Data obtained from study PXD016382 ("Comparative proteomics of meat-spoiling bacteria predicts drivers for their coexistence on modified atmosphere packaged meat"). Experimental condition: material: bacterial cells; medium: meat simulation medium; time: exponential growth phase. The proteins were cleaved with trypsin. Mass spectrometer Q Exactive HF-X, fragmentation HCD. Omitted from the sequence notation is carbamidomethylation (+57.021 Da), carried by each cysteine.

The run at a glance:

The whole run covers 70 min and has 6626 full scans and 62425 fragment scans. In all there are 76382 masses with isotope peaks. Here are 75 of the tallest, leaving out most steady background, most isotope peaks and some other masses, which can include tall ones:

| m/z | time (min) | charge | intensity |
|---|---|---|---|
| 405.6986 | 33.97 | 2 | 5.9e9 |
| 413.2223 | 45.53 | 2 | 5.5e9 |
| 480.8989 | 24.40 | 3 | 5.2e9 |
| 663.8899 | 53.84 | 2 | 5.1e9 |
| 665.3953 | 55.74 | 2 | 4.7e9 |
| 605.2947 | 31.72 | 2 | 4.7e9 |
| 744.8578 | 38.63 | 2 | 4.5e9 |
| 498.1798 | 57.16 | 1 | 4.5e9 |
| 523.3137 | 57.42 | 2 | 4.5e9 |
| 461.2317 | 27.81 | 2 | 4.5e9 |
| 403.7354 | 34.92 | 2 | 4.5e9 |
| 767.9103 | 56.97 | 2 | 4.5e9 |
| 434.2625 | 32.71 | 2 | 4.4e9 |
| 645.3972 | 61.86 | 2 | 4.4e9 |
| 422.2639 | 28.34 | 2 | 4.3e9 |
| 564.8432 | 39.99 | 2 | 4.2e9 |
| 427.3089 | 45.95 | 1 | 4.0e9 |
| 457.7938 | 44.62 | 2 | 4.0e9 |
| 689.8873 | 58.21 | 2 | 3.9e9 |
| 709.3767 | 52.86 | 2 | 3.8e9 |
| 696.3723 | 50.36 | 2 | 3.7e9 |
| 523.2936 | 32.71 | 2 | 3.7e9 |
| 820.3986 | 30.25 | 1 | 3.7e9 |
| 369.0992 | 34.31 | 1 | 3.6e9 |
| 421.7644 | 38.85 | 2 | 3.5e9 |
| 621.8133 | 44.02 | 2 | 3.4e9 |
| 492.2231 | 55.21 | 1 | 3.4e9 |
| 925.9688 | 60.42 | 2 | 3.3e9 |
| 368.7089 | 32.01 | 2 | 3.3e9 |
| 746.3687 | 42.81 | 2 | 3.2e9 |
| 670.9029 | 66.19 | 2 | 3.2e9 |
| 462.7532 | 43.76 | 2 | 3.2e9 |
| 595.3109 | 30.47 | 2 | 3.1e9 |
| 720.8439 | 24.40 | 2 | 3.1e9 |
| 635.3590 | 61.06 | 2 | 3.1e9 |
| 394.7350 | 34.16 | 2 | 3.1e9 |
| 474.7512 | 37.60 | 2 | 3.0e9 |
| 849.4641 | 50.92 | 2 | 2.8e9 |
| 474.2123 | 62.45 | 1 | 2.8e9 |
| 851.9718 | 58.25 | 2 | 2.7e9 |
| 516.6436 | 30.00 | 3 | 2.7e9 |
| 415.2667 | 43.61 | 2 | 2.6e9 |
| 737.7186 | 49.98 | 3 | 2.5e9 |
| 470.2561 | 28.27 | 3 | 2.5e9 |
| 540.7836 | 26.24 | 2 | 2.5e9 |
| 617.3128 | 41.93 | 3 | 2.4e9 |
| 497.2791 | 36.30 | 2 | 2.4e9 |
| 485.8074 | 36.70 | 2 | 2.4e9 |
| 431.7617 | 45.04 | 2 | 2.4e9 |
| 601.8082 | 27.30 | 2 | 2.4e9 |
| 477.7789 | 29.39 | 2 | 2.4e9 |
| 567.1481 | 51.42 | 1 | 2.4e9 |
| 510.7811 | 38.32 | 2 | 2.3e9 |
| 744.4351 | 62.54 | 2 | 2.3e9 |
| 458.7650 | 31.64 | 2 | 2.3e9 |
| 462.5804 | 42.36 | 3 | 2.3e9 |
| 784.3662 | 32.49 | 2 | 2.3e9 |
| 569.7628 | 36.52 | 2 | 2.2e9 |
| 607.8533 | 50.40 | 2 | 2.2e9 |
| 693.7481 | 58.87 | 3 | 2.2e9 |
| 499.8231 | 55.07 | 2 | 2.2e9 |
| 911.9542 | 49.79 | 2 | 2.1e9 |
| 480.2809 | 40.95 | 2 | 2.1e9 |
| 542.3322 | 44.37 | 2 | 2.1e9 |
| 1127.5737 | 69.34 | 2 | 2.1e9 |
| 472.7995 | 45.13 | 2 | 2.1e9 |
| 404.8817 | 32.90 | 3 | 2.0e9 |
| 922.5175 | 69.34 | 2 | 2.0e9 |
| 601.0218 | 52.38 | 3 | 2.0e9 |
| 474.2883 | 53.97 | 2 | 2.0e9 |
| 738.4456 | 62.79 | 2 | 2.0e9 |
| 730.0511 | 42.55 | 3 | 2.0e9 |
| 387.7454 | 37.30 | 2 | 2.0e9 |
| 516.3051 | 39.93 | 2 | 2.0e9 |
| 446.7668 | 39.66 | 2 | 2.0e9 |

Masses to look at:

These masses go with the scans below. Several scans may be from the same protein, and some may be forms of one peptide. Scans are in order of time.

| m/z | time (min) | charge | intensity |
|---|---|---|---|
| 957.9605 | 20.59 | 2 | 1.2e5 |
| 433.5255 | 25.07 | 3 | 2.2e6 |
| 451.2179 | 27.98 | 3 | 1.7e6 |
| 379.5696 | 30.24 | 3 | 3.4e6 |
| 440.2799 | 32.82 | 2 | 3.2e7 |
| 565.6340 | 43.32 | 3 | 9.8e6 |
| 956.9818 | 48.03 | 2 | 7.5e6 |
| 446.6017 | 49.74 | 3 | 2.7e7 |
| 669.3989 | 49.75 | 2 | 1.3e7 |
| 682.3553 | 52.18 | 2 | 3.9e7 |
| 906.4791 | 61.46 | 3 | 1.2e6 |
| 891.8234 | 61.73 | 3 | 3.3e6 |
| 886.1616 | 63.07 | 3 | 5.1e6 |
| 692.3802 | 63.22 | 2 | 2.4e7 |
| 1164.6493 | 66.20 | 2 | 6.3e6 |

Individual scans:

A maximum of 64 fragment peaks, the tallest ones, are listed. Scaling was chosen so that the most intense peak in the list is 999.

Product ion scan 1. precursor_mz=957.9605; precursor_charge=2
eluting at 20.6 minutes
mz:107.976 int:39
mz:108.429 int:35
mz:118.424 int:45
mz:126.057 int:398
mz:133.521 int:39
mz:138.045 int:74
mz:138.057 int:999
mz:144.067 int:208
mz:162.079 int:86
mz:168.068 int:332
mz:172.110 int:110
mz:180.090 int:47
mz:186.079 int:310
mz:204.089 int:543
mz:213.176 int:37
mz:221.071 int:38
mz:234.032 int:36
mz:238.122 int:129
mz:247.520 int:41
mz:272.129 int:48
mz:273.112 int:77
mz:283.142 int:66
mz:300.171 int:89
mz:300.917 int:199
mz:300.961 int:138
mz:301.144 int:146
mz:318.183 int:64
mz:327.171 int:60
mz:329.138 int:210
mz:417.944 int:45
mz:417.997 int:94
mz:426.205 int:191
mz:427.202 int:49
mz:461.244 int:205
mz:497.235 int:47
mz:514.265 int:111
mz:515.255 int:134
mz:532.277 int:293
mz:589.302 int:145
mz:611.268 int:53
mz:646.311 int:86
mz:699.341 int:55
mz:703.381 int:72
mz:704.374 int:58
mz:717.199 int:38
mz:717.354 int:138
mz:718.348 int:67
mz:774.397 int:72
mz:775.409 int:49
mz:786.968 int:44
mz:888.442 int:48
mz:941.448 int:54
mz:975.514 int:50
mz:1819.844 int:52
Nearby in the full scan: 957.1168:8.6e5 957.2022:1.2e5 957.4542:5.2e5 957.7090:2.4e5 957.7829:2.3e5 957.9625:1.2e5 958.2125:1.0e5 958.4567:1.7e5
Sequence: no reliable match

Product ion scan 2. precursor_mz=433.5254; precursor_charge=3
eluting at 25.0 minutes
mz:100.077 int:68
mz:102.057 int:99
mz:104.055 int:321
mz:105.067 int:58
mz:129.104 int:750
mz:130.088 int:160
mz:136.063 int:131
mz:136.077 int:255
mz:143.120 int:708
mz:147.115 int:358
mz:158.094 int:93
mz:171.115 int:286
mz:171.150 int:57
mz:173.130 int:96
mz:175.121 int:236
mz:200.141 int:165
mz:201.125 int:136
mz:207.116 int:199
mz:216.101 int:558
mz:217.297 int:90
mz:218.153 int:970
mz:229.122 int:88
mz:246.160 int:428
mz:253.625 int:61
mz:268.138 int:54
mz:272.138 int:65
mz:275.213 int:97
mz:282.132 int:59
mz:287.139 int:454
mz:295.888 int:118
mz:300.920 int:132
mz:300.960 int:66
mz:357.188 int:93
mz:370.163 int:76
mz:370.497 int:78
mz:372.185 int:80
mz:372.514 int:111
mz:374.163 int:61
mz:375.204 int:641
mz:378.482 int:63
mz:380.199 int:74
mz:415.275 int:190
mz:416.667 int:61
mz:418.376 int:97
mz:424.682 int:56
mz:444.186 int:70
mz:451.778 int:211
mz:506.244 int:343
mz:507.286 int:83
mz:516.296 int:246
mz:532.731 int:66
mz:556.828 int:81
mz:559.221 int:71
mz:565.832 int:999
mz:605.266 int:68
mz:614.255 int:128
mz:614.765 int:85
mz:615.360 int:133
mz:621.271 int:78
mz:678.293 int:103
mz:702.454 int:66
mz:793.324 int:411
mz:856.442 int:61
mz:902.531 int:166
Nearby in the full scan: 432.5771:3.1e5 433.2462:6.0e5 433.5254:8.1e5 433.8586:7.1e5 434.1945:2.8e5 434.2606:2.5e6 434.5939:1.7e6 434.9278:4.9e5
Sequence: AYRN[Deamidated]GDDMEAR
Assignment confidence: tentative
Peak identities:
ion	m/z
y3	375.204
y2	246.160
b7	793.324
b4	506.244
imm(M)	104.055
imm(Y)	136.077
y1	175.121
a2	207.116
y10^2+	614.255
b6	678.293
imm(E)	102.057
y1-NH3	158.094
y3-H2O	357.188
y5	621.271
int RN[Deamidated]GD	444.186
y10-H2O^2+	605.266
y9^2+	532.731
b4^2+	253.625
b5^2+	282.132

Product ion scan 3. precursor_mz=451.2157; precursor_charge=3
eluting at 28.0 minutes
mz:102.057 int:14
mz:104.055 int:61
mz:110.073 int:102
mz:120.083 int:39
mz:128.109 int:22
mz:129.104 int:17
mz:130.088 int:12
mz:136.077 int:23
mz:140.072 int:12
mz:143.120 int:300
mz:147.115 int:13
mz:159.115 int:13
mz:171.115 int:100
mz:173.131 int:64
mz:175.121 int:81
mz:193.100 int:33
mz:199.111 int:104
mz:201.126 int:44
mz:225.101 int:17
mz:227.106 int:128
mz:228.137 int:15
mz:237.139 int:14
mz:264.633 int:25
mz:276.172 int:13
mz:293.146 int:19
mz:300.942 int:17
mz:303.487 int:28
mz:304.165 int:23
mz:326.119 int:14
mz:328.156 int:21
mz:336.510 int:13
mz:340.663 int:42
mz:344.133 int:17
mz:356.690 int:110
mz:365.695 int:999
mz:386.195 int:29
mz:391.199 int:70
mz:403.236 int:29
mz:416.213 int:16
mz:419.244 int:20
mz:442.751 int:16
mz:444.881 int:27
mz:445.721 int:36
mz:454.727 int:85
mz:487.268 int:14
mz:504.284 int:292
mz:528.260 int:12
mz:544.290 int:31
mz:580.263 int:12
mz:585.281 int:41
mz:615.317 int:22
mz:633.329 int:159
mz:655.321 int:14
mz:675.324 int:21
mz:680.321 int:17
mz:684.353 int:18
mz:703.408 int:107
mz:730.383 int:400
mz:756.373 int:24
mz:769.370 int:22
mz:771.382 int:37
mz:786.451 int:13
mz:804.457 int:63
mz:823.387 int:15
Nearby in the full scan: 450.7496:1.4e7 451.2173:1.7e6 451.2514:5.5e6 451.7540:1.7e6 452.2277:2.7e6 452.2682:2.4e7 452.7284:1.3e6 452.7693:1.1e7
Sequence: no reliable match

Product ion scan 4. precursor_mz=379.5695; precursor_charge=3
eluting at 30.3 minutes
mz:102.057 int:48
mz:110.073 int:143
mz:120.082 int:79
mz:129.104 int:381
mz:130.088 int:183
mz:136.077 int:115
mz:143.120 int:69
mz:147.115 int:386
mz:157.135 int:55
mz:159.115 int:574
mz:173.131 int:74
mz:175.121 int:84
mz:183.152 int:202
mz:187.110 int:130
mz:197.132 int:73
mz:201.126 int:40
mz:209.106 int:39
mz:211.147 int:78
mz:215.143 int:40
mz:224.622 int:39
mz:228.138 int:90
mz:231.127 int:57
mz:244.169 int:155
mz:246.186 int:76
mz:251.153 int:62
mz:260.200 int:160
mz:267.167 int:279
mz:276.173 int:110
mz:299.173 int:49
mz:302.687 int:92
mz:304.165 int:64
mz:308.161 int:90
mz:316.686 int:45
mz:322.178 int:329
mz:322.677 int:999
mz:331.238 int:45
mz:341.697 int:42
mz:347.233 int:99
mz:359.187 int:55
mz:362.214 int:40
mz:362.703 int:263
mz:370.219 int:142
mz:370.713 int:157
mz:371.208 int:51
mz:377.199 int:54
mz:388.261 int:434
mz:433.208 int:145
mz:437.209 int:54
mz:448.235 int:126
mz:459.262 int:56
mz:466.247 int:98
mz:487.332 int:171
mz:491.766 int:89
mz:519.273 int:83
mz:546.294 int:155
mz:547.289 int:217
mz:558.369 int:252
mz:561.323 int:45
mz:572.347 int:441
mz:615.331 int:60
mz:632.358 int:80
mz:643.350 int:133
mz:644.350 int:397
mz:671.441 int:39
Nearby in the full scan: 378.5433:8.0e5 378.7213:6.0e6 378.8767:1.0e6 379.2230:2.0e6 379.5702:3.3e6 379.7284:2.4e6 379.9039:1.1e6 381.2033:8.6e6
Sequence: EKHAIAVGALK
Assignment confidence: firm
Peak identities:
ion	m/z
y4	388.261
y1	147.115
y1-H2O	129.104
y6	558.369
y1-NH3	130.088
y5	487.332
y2	260.200
y5^2+	244.169
imm(H)	110.073
b4-H2O	448.235
b4	466.247
int AVG	228.138
b6-H2O	632.358
b3-H2O	377.199
int AVGA	299.173
a1	102.057
b5-H2O	561.323
b6-H2O^2+	316.686
y3	331.238
b4-H2O^2+	224.622

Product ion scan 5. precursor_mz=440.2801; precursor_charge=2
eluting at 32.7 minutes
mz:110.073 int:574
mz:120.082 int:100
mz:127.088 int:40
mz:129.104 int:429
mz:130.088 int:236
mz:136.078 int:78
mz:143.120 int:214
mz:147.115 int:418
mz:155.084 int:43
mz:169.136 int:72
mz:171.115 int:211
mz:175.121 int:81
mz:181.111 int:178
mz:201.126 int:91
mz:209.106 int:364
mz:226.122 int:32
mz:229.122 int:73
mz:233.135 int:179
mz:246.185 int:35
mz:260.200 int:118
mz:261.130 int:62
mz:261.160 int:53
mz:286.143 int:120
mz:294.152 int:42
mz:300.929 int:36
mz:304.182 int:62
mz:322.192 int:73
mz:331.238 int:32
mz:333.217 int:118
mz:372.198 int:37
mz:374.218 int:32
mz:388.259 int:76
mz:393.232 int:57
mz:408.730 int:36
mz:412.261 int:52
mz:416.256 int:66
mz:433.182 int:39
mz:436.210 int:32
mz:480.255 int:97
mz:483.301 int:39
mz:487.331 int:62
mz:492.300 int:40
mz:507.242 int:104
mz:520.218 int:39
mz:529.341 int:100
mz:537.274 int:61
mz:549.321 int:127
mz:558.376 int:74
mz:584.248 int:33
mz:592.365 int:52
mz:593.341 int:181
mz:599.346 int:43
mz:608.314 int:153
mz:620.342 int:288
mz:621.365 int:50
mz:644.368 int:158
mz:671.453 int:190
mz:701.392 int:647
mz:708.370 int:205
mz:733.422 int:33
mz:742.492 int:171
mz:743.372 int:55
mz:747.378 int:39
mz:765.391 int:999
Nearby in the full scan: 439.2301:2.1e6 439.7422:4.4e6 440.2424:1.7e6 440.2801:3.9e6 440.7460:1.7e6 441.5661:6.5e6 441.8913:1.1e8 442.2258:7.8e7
Relative to scan 4, this peptide measures about 257.14 Da lighter. Shared peaks include that scan's y1, y2, y3, y4, y5 and y6. Moved by the same mass: that scan's b4 to 209.106 (b2 here).
Sequence: HAIAVGALK
Assignment confidence: firm
Peak identities:
ion	m/z
imm(H)	110.073
y1-H2O	129.104
y1	147.115
b2	209.106
y1-NH3	130.088
y7	671.453
a2	181.111
y8	742.492
b6	549.321
y2	260.200
y4	388.259
y6	558.376
b3	322.192
b3-H2O	304.182
y5	487.331
b4	393.232
b5	492.300
y3	331.238
Apparently also in the isolation window: IGDIM[Oxidation]SVK (2+, m/z 439.74): b2 171.115, y2 246.185, b3 286.143, y3 333.217, y4 480.255, y5 593.341, y6 708.370, y7 765.391

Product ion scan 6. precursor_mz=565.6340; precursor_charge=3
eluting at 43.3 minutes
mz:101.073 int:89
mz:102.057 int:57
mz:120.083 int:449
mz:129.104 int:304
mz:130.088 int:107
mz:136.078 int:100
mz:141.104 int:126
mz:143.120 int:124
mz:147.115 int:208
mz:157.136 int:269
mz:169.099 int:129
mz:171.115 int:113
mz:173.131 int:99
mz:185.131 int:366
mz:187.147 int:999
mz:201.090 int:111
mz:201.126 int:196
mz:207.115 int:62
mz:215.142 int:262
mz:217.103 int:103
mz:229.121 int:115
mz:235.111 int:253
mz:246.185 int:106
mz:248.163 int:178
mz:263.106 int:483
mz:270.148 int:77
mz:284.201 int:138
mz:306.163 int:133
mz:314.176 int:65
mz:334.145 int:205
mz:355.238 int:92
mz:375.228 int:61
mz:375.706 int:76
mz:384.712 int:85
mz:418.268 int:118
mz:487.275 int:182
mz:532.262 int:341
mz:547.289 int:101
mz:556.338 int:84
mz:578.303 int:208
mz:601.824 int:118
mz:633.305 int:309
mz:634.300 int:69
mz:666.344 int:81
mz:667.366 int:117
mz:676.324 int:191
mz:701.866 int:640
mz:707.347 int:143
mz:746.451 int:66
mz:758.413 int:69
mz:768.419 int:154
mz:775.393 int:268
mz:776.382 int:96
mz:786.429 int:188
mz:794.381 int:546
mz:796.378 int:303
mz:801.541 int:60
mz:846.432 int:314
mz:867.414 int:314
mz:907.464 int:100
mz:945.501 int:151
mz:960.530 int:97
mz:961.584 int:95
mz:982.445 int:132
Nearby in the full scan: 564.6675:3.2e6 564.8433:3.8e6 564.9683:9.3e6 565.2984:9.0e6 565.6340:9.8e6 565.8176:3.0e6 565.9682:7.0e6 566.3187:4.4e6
Sequence: KLNMPTTLSECGITK as its M+2 isotope
Assignment confidence: firm
Peak identities:
ion	m/z
y7	794.381
y1-H2O	129.104
y1	147.115
y5	578.303
y4-NH3^2+	201.126
b7	786.429
b4	487.275
y2	248.163
b7-H2O	768.419
y6	707.347
y4	418.268
b6-H2O	667.366
y1-NH3	130.088
y8	907.464
b7-H2O^2+	384.712
imm(E)	102.057

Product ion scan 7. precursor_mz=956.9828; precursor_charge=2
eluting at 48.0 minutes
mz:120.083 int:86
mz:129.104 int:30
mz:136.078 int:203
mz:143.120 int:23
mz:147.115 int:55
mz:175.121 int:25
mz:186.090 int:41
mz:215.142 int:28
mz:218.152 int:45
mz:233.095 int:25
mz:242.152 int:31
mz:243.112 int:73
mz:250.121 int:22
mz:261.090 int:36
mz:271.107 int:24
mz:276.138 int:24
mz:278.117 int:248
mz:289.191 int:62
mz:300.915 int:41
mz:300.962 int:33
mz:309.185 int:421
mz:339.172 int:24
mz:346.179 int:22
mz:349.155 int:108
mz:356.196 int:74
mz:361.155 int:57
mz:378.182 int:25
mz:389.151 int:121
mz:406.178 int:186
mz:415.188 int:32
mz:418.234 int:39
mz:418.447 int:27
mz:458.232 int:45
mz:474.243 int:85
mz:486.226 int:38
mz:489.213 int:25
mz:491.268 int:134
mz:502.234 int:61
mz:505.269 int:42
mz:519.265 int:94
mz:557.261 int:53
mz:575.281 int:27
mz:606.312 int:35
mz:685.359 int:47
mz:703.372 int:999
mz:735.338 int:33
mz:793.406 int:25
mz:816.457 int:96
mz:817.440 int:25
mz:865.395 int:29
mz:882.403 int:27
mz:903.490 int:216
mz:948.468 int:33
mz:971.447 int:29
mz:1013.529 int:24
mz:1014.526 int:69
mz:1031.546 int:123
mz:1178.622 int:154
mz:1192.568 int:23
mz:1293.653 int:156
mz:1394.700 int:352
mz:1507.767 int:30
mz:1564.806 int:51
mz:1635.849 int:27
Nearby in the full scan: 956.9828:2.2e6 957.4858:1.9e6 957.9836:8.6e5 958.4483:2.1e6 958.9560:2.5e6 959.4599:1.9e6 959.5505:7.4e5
Sequence: YNAGITDFQSIPTSEAAK
Assignment confidence: firm
Peak identities:
ion	m/z
y7	703.372
y13	1394.700
b2	278.117
y9	903.490
imm(Y)	136.078
b4	406.178
y12	1293.653
y11	1178.622
a5	491.268
y10	1031.546
b4-NH3	389.151
b3	349.155
y8	816.457
b5	519.265
imm(F)	120.083
int NAGI	356.196
int NAG	243.112
y10-NH3	1014.526
y3	289.191
b5-NH3	502.234
y1	147.115
int PTSEAA	557.261
y15	1564.806
y7-H2O	685.359
y2	218.152
y5	505.269
int NA	186.090
y4	418.234
int PTSEA	486.226
b2-NH3	261.090
y6	606.312
b7	735.338
p-NH3^2+	948.468
int PTSE	415.188
int AGI	242.152
y1-H2O	129.104
y14	1507.767
int IT	215.142
b8	882.403
y16	1635.849
a4	378.182
y10-H2O	1013.529
int FQ	276.138
b11-H2O	1192.568
a2	250.121

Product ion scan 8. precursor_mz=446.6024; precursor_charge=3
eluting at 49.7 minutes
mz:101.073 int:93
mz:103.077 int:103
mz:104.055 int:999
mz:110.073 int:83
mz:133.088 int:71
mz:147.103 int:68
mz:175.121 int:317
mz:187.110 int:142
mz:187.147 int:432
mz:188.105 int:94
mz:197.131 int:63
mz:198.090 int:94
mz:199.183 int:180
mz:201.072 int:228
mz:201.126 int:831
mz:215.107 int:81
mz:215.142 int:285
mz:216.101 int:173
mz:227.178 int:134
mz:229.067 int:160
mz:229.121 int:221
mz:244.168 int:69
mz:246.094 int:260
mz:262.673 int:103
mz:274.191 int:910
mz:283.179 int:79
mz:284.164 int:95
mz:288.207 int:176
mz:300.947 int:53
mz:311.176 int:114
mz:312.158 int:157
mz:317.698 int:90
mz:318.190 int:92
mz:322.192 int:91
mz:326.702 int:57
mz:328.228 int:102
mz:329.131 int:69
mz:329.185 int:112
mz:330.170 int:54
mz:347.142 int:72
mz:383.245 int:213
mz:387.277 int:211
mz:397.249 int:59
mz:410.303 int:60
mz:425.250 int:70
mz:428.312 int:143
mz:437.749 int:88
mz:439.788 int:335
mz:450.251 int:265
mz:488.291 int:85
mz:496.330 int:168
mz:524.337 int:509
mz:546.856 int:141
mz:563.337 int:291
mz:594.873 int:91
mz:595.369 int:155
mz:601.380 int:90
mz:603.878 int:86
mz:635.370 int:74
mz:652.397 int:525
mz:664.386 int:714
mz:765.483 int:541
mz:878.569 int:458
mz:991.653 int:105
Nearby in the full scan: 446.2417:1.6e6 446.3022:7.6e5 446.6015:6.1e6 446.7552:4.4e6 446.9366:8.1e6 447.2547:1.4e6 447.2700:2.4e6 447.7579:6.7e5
Sequence: MNTLLLQHVIR
Assignment confidence: firm
Peak identities:
ion	m/z
imm(M)	104.055
y6	765.483
y5	652.397
y4	524.337
y7	878.569
int TL-CO	187.147
y7^2+	439.788
y1	175.121
int TL	215.142
b2	246.094
y6^2+	383.245
y3	387.277
int LL-CO	199.183
y2	288.207
int NT	216.101
y8^2+	496.330
b2-NH3	229.067
y10-NH3^2+	595.369
y9^2+	546.856
int LL	227.178
int NTL-H2O	311.176
int NTL	329.185
y8	991.653
y4^2+	262.673
int TLL	328.228
int NT-CO	188.105
int NT-H2O	198.090
imm(Q)	101.073
y5-NH3^2+	318.190
y10-H2O^2+	594.873
y10^2+	603.878
imm(H)	110.073
y5-NH3	635.370
b3	347.142
b3-H2O	329.131
int TL-H2O	197.131
y5^2+	326.702
Apparently also in the isolation window: DLTLQFR (2+, m/z 446.75): b2 229.121, y2 322.192, b3 330.170, y3 450.251, y4 563.337, y5 664.386

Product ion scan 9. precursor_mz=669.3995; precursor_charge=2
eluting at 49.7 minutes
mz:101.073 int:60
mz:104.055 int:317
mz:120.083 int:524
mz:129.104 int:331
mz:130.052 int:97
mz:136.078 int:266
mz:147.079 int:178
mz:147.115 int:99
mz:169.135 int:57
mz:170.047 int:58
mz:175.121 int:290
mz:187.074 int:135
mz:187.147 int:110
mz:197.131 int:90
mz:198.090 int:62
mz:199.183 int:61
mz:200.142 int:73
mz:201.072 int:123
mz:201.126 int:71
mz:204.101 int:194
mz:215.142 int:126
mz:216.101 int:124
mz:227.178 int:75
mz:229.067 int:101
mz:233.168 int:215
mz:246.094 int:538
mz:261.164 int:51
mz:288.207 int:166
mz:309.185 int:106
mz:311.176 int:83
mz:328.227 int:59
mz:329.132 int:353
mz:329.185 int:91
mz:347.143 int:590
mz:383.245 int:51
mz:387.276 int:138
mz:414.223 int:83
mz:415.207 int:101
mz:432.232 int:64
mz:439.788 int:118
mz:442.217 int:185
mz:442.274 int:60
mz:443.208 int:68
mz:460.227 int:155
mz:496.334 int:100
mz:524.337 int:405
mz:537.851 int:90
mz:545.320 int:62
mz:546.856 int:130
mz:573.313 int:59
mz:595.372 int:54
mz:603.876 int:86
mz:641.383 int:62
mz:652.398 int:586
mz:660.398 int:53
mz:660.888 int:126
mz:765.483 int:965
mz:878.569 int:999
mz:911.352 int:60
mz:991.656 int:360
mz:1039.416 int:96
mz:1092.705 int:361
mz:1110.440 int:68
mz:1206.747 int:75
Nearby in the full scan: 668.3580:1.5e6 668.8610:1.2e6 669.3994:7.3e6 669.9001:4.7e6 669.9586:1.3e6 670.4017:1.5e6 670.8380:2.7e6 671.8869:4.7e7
Same neutral mass as scan 8, in a different charge state and at about the same time. Shared peaks include that scan's y6, y6^2+, y7, y7^2+, y8, y8^2+, y9^2+ and y10^2+.
Sequence: MNTLLLQHVIR
Assignment confidence: firm
Peak identities:
ion	m/z
y7	878.569
y6	765.483
b3	347.143
y5	652.398
b2	246.094
y4	524.337
y9	1092.705
y8	991.656
b3-H2O	329.132
imm(M)	104.055
y1	175.121
b4-H2O	442.217
y2	288.207
b4	460.227
y3	387.276
y9^2+	546.856
int TL	215.142
p-NH3^2+	660.888
int NT	216.101
y7^2+	439.788
int TL-CO	187.147
b2-NH3	229.067
y8^2+	496.334
int NTL	329.185
int TL-H2O	197.131
y9-H2O^2+	537.851
y10^2+	603.876
int NTL-H2O	311.176
y10	1206.747
int LL	227.178
a4	432.232
int NT-H2O	198.090
a5	545.320
int LL-CO	199.183
int NTLL	442.274
imm(Q)	101.073
b5	573.313
int TLL	328.227
p-H2O^2+	660.398
y6^2+	383.245

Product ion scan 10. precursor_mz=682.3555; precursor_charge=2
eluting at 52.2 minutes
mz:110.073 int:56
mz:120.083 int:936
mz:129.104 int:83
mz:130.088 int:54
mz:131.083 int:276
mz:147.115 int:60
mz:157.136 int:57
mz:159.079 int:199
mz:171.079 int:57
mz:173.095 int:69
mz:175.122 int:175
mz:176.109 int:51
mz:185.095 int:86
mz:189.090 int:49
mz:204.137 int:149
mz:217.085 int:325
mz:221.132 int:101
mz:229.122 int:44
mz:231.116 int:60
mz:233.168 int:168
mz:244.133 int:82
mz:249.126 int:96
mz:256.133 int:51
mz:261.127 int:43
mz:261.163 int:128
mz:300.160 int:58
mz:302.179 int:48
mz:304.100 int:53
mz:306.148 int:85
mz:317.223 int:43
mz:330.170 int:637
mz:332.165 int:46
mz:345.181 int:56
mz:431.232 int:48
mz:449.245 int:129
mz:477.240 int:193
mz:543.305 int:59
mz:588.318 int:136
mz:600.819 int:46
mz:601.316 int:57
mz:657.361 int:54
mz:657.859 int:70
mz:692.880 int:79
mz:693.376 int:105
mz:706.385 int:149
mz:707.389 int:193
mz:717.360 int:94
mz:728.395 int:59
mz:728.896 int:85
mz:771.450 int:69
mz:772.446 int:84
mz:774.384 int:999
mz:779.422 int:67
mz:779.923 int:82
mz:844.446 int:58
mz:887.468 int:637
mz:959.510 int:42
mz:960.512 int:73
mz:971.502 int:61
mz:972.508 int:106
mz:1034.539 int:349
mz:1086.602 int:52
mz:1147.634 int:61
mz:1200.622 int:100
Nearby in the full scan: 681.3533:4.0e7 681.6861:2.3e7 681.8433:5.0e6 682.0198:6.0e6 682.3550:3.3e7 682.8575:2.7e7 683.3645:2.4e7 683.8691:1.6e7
Sequence: TDLFIGENALDR
Assignment confidence: firm
Peak identities:
ion	m/z
y7	774.384
imm(F)	120.083
y8	887.468
b3	330.170
y9	1034.539
b2	217.085
b4	477.240
y1	175.122
int LF-CO	233.168
y5	588.318
a4	449.245
int LF	261.163
y6	717.360
y10	1147.634
int IGE	300.160
a2	189.090
int DL	229.122

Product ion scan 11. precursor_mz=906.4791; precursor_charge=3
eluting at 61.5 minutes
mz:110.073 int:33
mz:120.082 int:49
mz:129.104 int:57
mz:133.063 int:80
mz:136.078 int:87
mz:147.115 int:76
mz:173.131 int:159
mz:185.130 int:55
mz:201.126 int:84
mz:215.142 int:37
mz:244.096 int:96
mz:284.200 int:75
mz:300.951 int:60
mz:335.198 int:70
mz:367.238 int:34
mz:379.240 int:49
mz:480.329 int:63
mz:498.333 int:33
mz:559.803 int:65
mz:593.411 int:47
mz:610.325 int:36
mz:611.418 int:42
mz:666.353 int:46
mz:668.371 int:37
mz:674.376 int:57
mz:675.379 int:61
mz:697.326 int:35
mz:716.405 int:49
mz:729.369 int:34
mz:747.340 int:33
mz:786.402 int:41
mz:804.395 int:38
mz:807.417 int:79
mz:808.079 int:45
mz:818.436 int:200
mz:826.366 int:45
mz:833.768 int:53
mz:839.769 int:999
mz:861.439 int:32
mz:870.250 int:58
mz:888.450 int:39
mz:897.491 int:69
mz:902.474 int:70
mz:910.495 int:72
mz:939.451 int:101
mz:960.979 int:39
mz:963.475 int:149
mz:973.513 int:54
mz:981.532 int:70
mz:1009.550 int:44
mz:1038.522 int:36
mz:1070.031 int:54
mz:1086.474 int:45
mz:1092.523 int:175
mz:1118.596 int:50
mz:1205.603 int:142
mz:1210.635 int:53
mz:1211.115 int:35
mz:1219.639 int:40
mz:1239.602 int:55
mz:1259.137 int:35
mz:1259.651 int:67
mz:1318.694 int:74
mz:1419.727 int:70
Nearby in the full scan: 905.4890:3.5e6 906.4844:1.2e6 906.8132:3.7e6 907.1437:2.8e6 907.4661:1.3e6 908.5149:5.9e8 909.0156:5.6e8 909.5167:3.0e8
Sequence: TVPPAITADTGM[Oxidation]DVLTHALEAYVSTK
Assignment confidence: good
Peak identities:
ion	m/z
y24^3+	839.769
a2	173.131
imm(Y)	136.078
b2	201.126
y23^3+	807.417
y1	147.115
y8	910.495
y3	335.198
y9	981.532
y10^2+	559.803
y1-H2O	129.104
y20^2+	1070.031
y23^2+	1210.635
y10	1118.596
int PPAI	379.240
y13^2+	716.405
y11	1219.639
y6	668.371
y11^2+	610.325
y24^2+	1259.137
imm(H)	110.073

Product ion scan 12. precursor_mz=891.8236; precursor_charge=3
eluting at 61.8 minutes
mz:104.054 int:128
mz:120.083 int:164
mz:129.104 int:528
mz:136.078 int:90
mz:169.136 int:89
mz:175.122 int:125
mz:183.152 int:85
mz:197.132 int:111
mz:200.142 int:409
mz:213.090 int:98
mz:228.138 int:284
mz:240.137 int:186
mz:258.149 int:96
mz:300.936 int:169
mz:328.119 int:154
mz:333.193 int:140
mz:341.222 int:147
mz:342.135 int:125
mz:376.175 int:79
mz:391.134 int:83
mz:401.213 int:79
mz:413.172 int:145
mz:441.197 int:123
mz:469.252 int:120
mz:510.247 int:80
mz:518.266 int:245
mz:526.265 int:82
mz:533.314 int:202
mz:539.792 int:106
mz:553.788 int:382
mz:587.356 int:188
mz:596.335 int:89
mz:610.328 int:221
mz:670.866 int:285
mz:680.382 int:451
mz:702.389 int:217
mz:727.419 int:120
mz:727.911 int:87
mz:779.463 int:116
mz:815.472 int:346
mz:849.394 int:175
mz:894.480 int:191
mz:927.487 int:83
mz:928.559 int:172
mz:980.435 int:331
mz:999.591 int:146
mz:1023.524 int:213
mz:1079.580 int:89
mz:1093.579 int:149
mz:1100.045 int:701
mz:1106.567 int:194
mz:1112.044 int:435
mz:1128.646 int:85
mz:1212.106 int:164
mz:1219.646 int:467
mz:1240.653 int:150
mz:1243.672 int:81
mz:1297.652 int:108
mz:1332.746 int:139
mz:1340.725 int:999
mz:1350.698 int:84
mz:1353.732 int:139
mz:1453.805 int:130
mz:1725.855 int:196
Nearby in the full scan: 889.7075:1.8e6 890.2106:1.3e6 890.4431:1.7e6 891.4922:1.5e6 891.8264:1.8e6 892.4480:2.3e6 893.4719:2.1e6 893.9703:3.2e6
Sequence: AM[Oxidation]KYPIVTDAILPDEAILDAELVR as its M+1 isotope
Assignment confidence: firm
Peak identities:
ion	m/z
y12	1340.725
b11	1219.646
b10^2+	553.788
y7	815.472
y12^2+	670.866
b9^2+	518.266
b11^2+	610.328
y6	702.389
b10	1106.567
y5	587.356
y8	928.559
b23-H2O^2+	1240.653
y9	999.591
int PDEA	413.172
b12	1332.746
y13	1453.805
imm(M)	104.054
y1	175.122
int PDE	342.135
y13^2+	727.419
imm(Y)	136.078
y10	1128.646
y17^2+	927.487
y11	1243.672
b4	510.247

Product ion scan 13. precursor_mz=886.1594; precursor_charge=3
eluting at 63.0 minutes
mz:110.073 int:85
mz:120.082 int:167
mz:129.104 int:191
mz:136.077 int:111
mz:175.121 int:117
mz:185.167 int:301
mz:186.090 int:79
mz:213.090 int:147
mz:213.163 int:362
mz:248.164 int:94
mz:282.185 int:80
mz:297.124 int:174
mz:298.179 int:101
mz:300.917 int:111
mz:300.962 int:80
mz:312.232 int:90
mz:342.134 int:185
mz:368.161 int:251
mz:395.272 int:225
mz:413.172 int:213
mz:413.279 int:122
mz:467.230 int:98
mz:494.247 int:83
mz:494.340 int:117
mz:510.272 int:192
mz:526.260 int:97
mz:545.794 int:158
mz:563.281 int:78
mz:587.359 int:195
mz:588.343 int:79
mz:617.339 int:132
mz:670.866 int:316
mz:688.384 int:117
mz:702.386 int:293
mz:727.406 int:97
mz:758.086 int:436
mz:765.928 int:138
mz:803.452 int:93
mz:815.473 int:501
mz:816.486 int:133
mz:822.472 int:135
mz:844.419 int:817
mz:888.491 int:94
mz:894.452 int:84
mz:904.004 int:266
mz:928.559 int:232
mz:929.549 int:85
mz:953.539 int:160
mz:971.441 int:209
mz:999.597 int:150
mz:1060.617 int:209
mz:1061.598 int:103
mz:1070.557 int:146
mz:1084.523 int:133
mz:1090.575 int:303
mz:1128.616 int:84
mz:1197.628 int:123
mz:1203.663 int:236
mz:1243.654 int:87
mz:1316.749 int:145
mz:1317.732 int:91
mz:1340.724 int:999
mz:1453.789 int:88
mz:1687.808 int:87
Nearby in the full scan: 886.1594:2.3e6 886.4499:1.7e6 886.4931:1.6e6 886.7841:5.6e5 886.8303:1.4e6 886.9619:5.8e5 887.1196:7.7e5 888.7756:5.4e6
Sequence: AMKYPIVTDAILPDEAILDAELVR
Assignment confidence: firm
Peak identities:
ion	m/z
y12	1340.724
y7	815.473
y12^2+	670.866
b10	1090.575
y6	702.386
b11	1203.663
y8	928.559
int AILP	395.272
int PDEA	413.172
y5	587.359
b9^2+	510.272
int PDE	342.134
b10^2+	545.794
y9	999.597
b12	1316.749
y1	175.121
imm(Y)	136.077
int PDEAI	526.260
y13^2+	727.406
b7	803.452
b4	494.247

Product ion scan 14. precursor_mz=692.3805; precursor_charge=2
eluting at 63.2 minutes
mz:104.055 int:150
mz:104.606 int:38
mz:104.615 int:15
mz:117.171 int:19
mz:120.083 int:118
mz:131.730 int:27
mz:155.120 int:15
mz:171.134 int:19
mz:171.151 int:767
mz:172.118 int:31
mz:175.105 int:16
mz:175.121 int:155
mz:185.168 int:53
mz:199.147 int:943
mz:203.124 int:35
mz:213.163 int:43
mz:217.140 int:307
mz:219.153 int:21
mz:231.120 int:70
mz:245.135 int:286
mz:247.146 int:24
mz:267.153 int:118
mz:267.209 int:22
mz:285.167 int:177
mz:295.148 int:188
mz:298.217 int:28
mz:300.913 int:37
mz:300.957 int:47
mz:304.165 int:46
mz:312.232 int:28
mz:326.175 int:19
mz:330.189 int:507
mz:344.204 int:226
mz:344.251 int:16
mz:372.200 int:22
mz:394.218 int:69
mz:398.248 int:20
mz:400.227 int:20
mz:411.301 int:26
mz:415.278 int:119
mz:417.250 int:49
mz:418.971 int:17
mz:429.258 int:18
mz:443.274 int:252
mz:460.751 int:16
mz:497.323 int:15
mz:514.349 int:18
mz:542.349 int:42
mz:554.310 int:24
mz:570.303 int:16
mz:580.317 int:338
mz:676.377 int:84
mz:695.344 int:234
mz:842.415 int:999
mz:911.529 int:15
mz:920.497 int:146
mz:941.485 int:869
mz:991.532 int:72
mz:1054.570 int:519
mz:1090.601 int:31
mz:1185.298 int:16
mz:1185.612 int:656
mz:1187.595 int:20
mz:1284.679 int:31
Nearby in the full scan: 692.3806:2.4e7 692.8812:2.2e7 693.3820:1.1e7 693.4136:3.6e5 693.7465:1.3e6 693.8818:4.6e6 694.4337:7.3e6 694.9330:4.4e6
Sequence: VVMLVFDYLER
Assignment confidence: firm
Peak identities:
ion	m/z
y6	842.415
b2	199.147
y7	941.485
a2	171.151
y9	1185.612
y8	1054.570
b3	330.189
y4	580.317
int ML-CO	217.140
int ML	245.135
b4	443.274
y5	695.344
int VML	344.204
y1	175.121
imm(M)	104.055
a4	415.278
imm(F)	120.083
int VM	231.120
int LV-CO	185.168
y3	417.250
y2	304.165
int LV	213.163
b5	542.349
int VM-CO	203.124
y10	1284.679
int VF	247.146
int VF-CO	219.153
y3-NH3	400.227
a5	514.349

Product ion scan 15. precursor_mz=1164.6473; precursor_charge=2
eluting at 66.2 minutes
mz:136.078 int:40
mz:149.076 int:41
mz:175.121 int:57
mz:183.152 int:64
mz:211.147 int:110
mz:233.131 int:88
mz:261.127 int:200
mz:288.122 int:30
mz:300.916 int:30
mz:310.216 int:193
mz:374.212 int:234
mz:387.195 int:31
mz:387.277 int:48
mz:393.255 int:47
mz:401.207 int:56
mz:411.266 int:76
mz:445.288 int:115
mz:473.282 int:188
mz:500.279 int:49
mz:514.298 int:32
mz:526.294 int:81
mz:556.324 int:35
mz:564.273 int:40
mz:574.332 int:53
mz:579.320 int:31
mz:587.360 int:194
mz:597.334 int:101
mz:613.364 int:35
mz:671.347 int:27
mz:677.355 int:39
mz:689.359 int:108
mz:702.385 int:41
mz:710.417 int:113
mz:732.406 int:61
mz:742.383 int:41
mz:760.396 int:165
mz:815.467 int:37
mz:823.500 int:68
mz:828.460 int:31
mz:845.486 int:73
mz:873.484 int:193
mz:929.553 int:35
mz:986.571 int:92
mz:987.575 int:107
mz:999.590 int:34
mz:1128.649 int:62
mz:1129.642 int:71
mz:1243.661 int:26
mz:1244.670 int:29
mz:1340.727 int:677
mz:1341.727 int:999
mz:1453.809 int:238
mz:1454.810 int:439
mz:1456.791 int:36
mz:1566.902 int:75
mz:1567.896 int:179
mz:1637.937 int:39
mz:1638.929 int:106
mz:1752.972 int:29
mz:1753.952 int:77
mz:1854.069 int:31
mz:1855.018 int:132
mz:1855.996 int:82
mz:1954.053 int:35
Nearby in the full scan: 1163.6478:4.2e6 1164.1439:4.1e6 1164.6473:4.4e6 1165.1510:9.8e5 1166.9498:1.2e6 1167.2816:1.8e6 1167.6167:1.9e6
Sequence: YPIVTDAILPDEAILDAELVR as its M+2 isotope
Assignment confidence: firm
Peak identities:
ion	m/z
y12 M+1	1341.727
y12	1340.727
y13 M+1	1454.810
y13	1453.809
b3	374.212
b2	261.127
y5	587.360
b8	873.484
int PIV	310.216
b4	473.282
y14 M+1	1567.896
b7	760.396
a4	445.288
int PI	211.147
b6	689.359
b9 M+1	987.575
y15 M+1	1638.929
int PIVTDA	597.334
b9	986.571
a2	233.131
int PIVTD	526.294
int PIVT	411.266
y14	1566.902
a8	845.486
y10 M+1	1129.642
int PI-CO	183.152
y10	1128.649
a7	732.406
y1	175.121
int TDAI	401.207
b5	574.332
y3	387.277
y6	702.385
b7-H2O	742.383
imm(Y)	136.078
y15	1637.937
y7	815.467
b5-H2O	556.324
y9	999.590
int VTDA	387.195
int TDA	288.122
y11 M+1	1244.670
y16	1752.972
b6-H2O	671.347
y11	1243.661

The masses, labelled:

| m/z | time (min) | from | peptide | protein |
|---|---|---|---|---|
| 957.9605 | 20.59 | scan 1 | no label | - |
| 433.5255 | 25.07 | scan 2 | AYRN[Deamidated]GDDMEAR (only a guess) | 1-propanol dehydrogenase PduQ (A0AAW9JT90), if the peptide is right |
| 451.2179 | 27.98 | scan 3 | no label | - |
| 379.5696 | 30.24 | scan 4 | EKHAIAVGALK | 1-propanol dehydrogenase PduQ (A0AAW9JT90) |
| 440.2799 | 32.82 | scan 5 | HAIAVGALK | 1-propanol dehydrogenase PduQ (A0AAW9JT90) |
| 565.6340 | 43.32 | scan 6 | KLNMPTTLSECGITK as its M+2 isotope | 1-propanol dehydrogenase PduQ (A0AAW9JT90) |
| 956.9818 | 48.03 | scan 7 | YNAGITDFQSIPTSEAAK | 1-propanol dehydrogenase PduQ (A0AAW9JT90) |
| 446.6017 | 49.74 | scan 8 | MNTLLLQHVIR | 1-propanol dehydrogenase PduQ (A0AAW9JT90) |
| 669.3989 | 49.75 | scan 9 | MNTLLLQHVIR | 1-propanol dehydrogenase PduQ (A0AAW9JT90) |
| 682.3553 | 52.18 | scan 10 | TDLFIGENALDR | 1-propanol dehydrogenase PduQ (A0AAW9JT90) |
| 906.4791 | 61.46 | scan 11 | TVPPAITADTGM[Oxidation]DVLTHALEAYVSTK | 1-propanol dehydrogenase PduQ (A0AAW9JT90) |
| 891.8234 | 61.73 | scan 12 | AM[Oxidation]KYPIVTDAILPDEAILDAELVR as its M+1 isotope | 1-propanol dehydrogenase PduQ (A0AAW9JT90) |
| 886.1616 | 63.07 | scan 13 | AMKYPIVTDAILPDEAILDAELVR | 1-propanol dehydrogenase PduQ (A0AAW9JT90) |
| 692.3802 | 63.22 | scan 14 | VVMLVFDYLER | 1-propanol dehydrogenase PduQ (A0AAW9JT90) |
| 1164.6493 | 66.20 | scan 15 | YPIVTDAILPDEAILDAELVR as its M+2 isotope | 1-propanol dehydrogenase PduQ (A0AAW9JT90) |

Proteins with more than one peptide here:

- Scans 4, 5, 6, 7, 8, 9, 10, 11, 12, 13, 14 and 15: 10 peptides of 1-propanol dehydrogenase PduQ (RAK27_04030, A0AAW9JT90). These scans cover residues 8-19, 140-189, 201-211, 262-290, 323-337 and 343-353 of its 378 residues. Scan 2 may belong here too.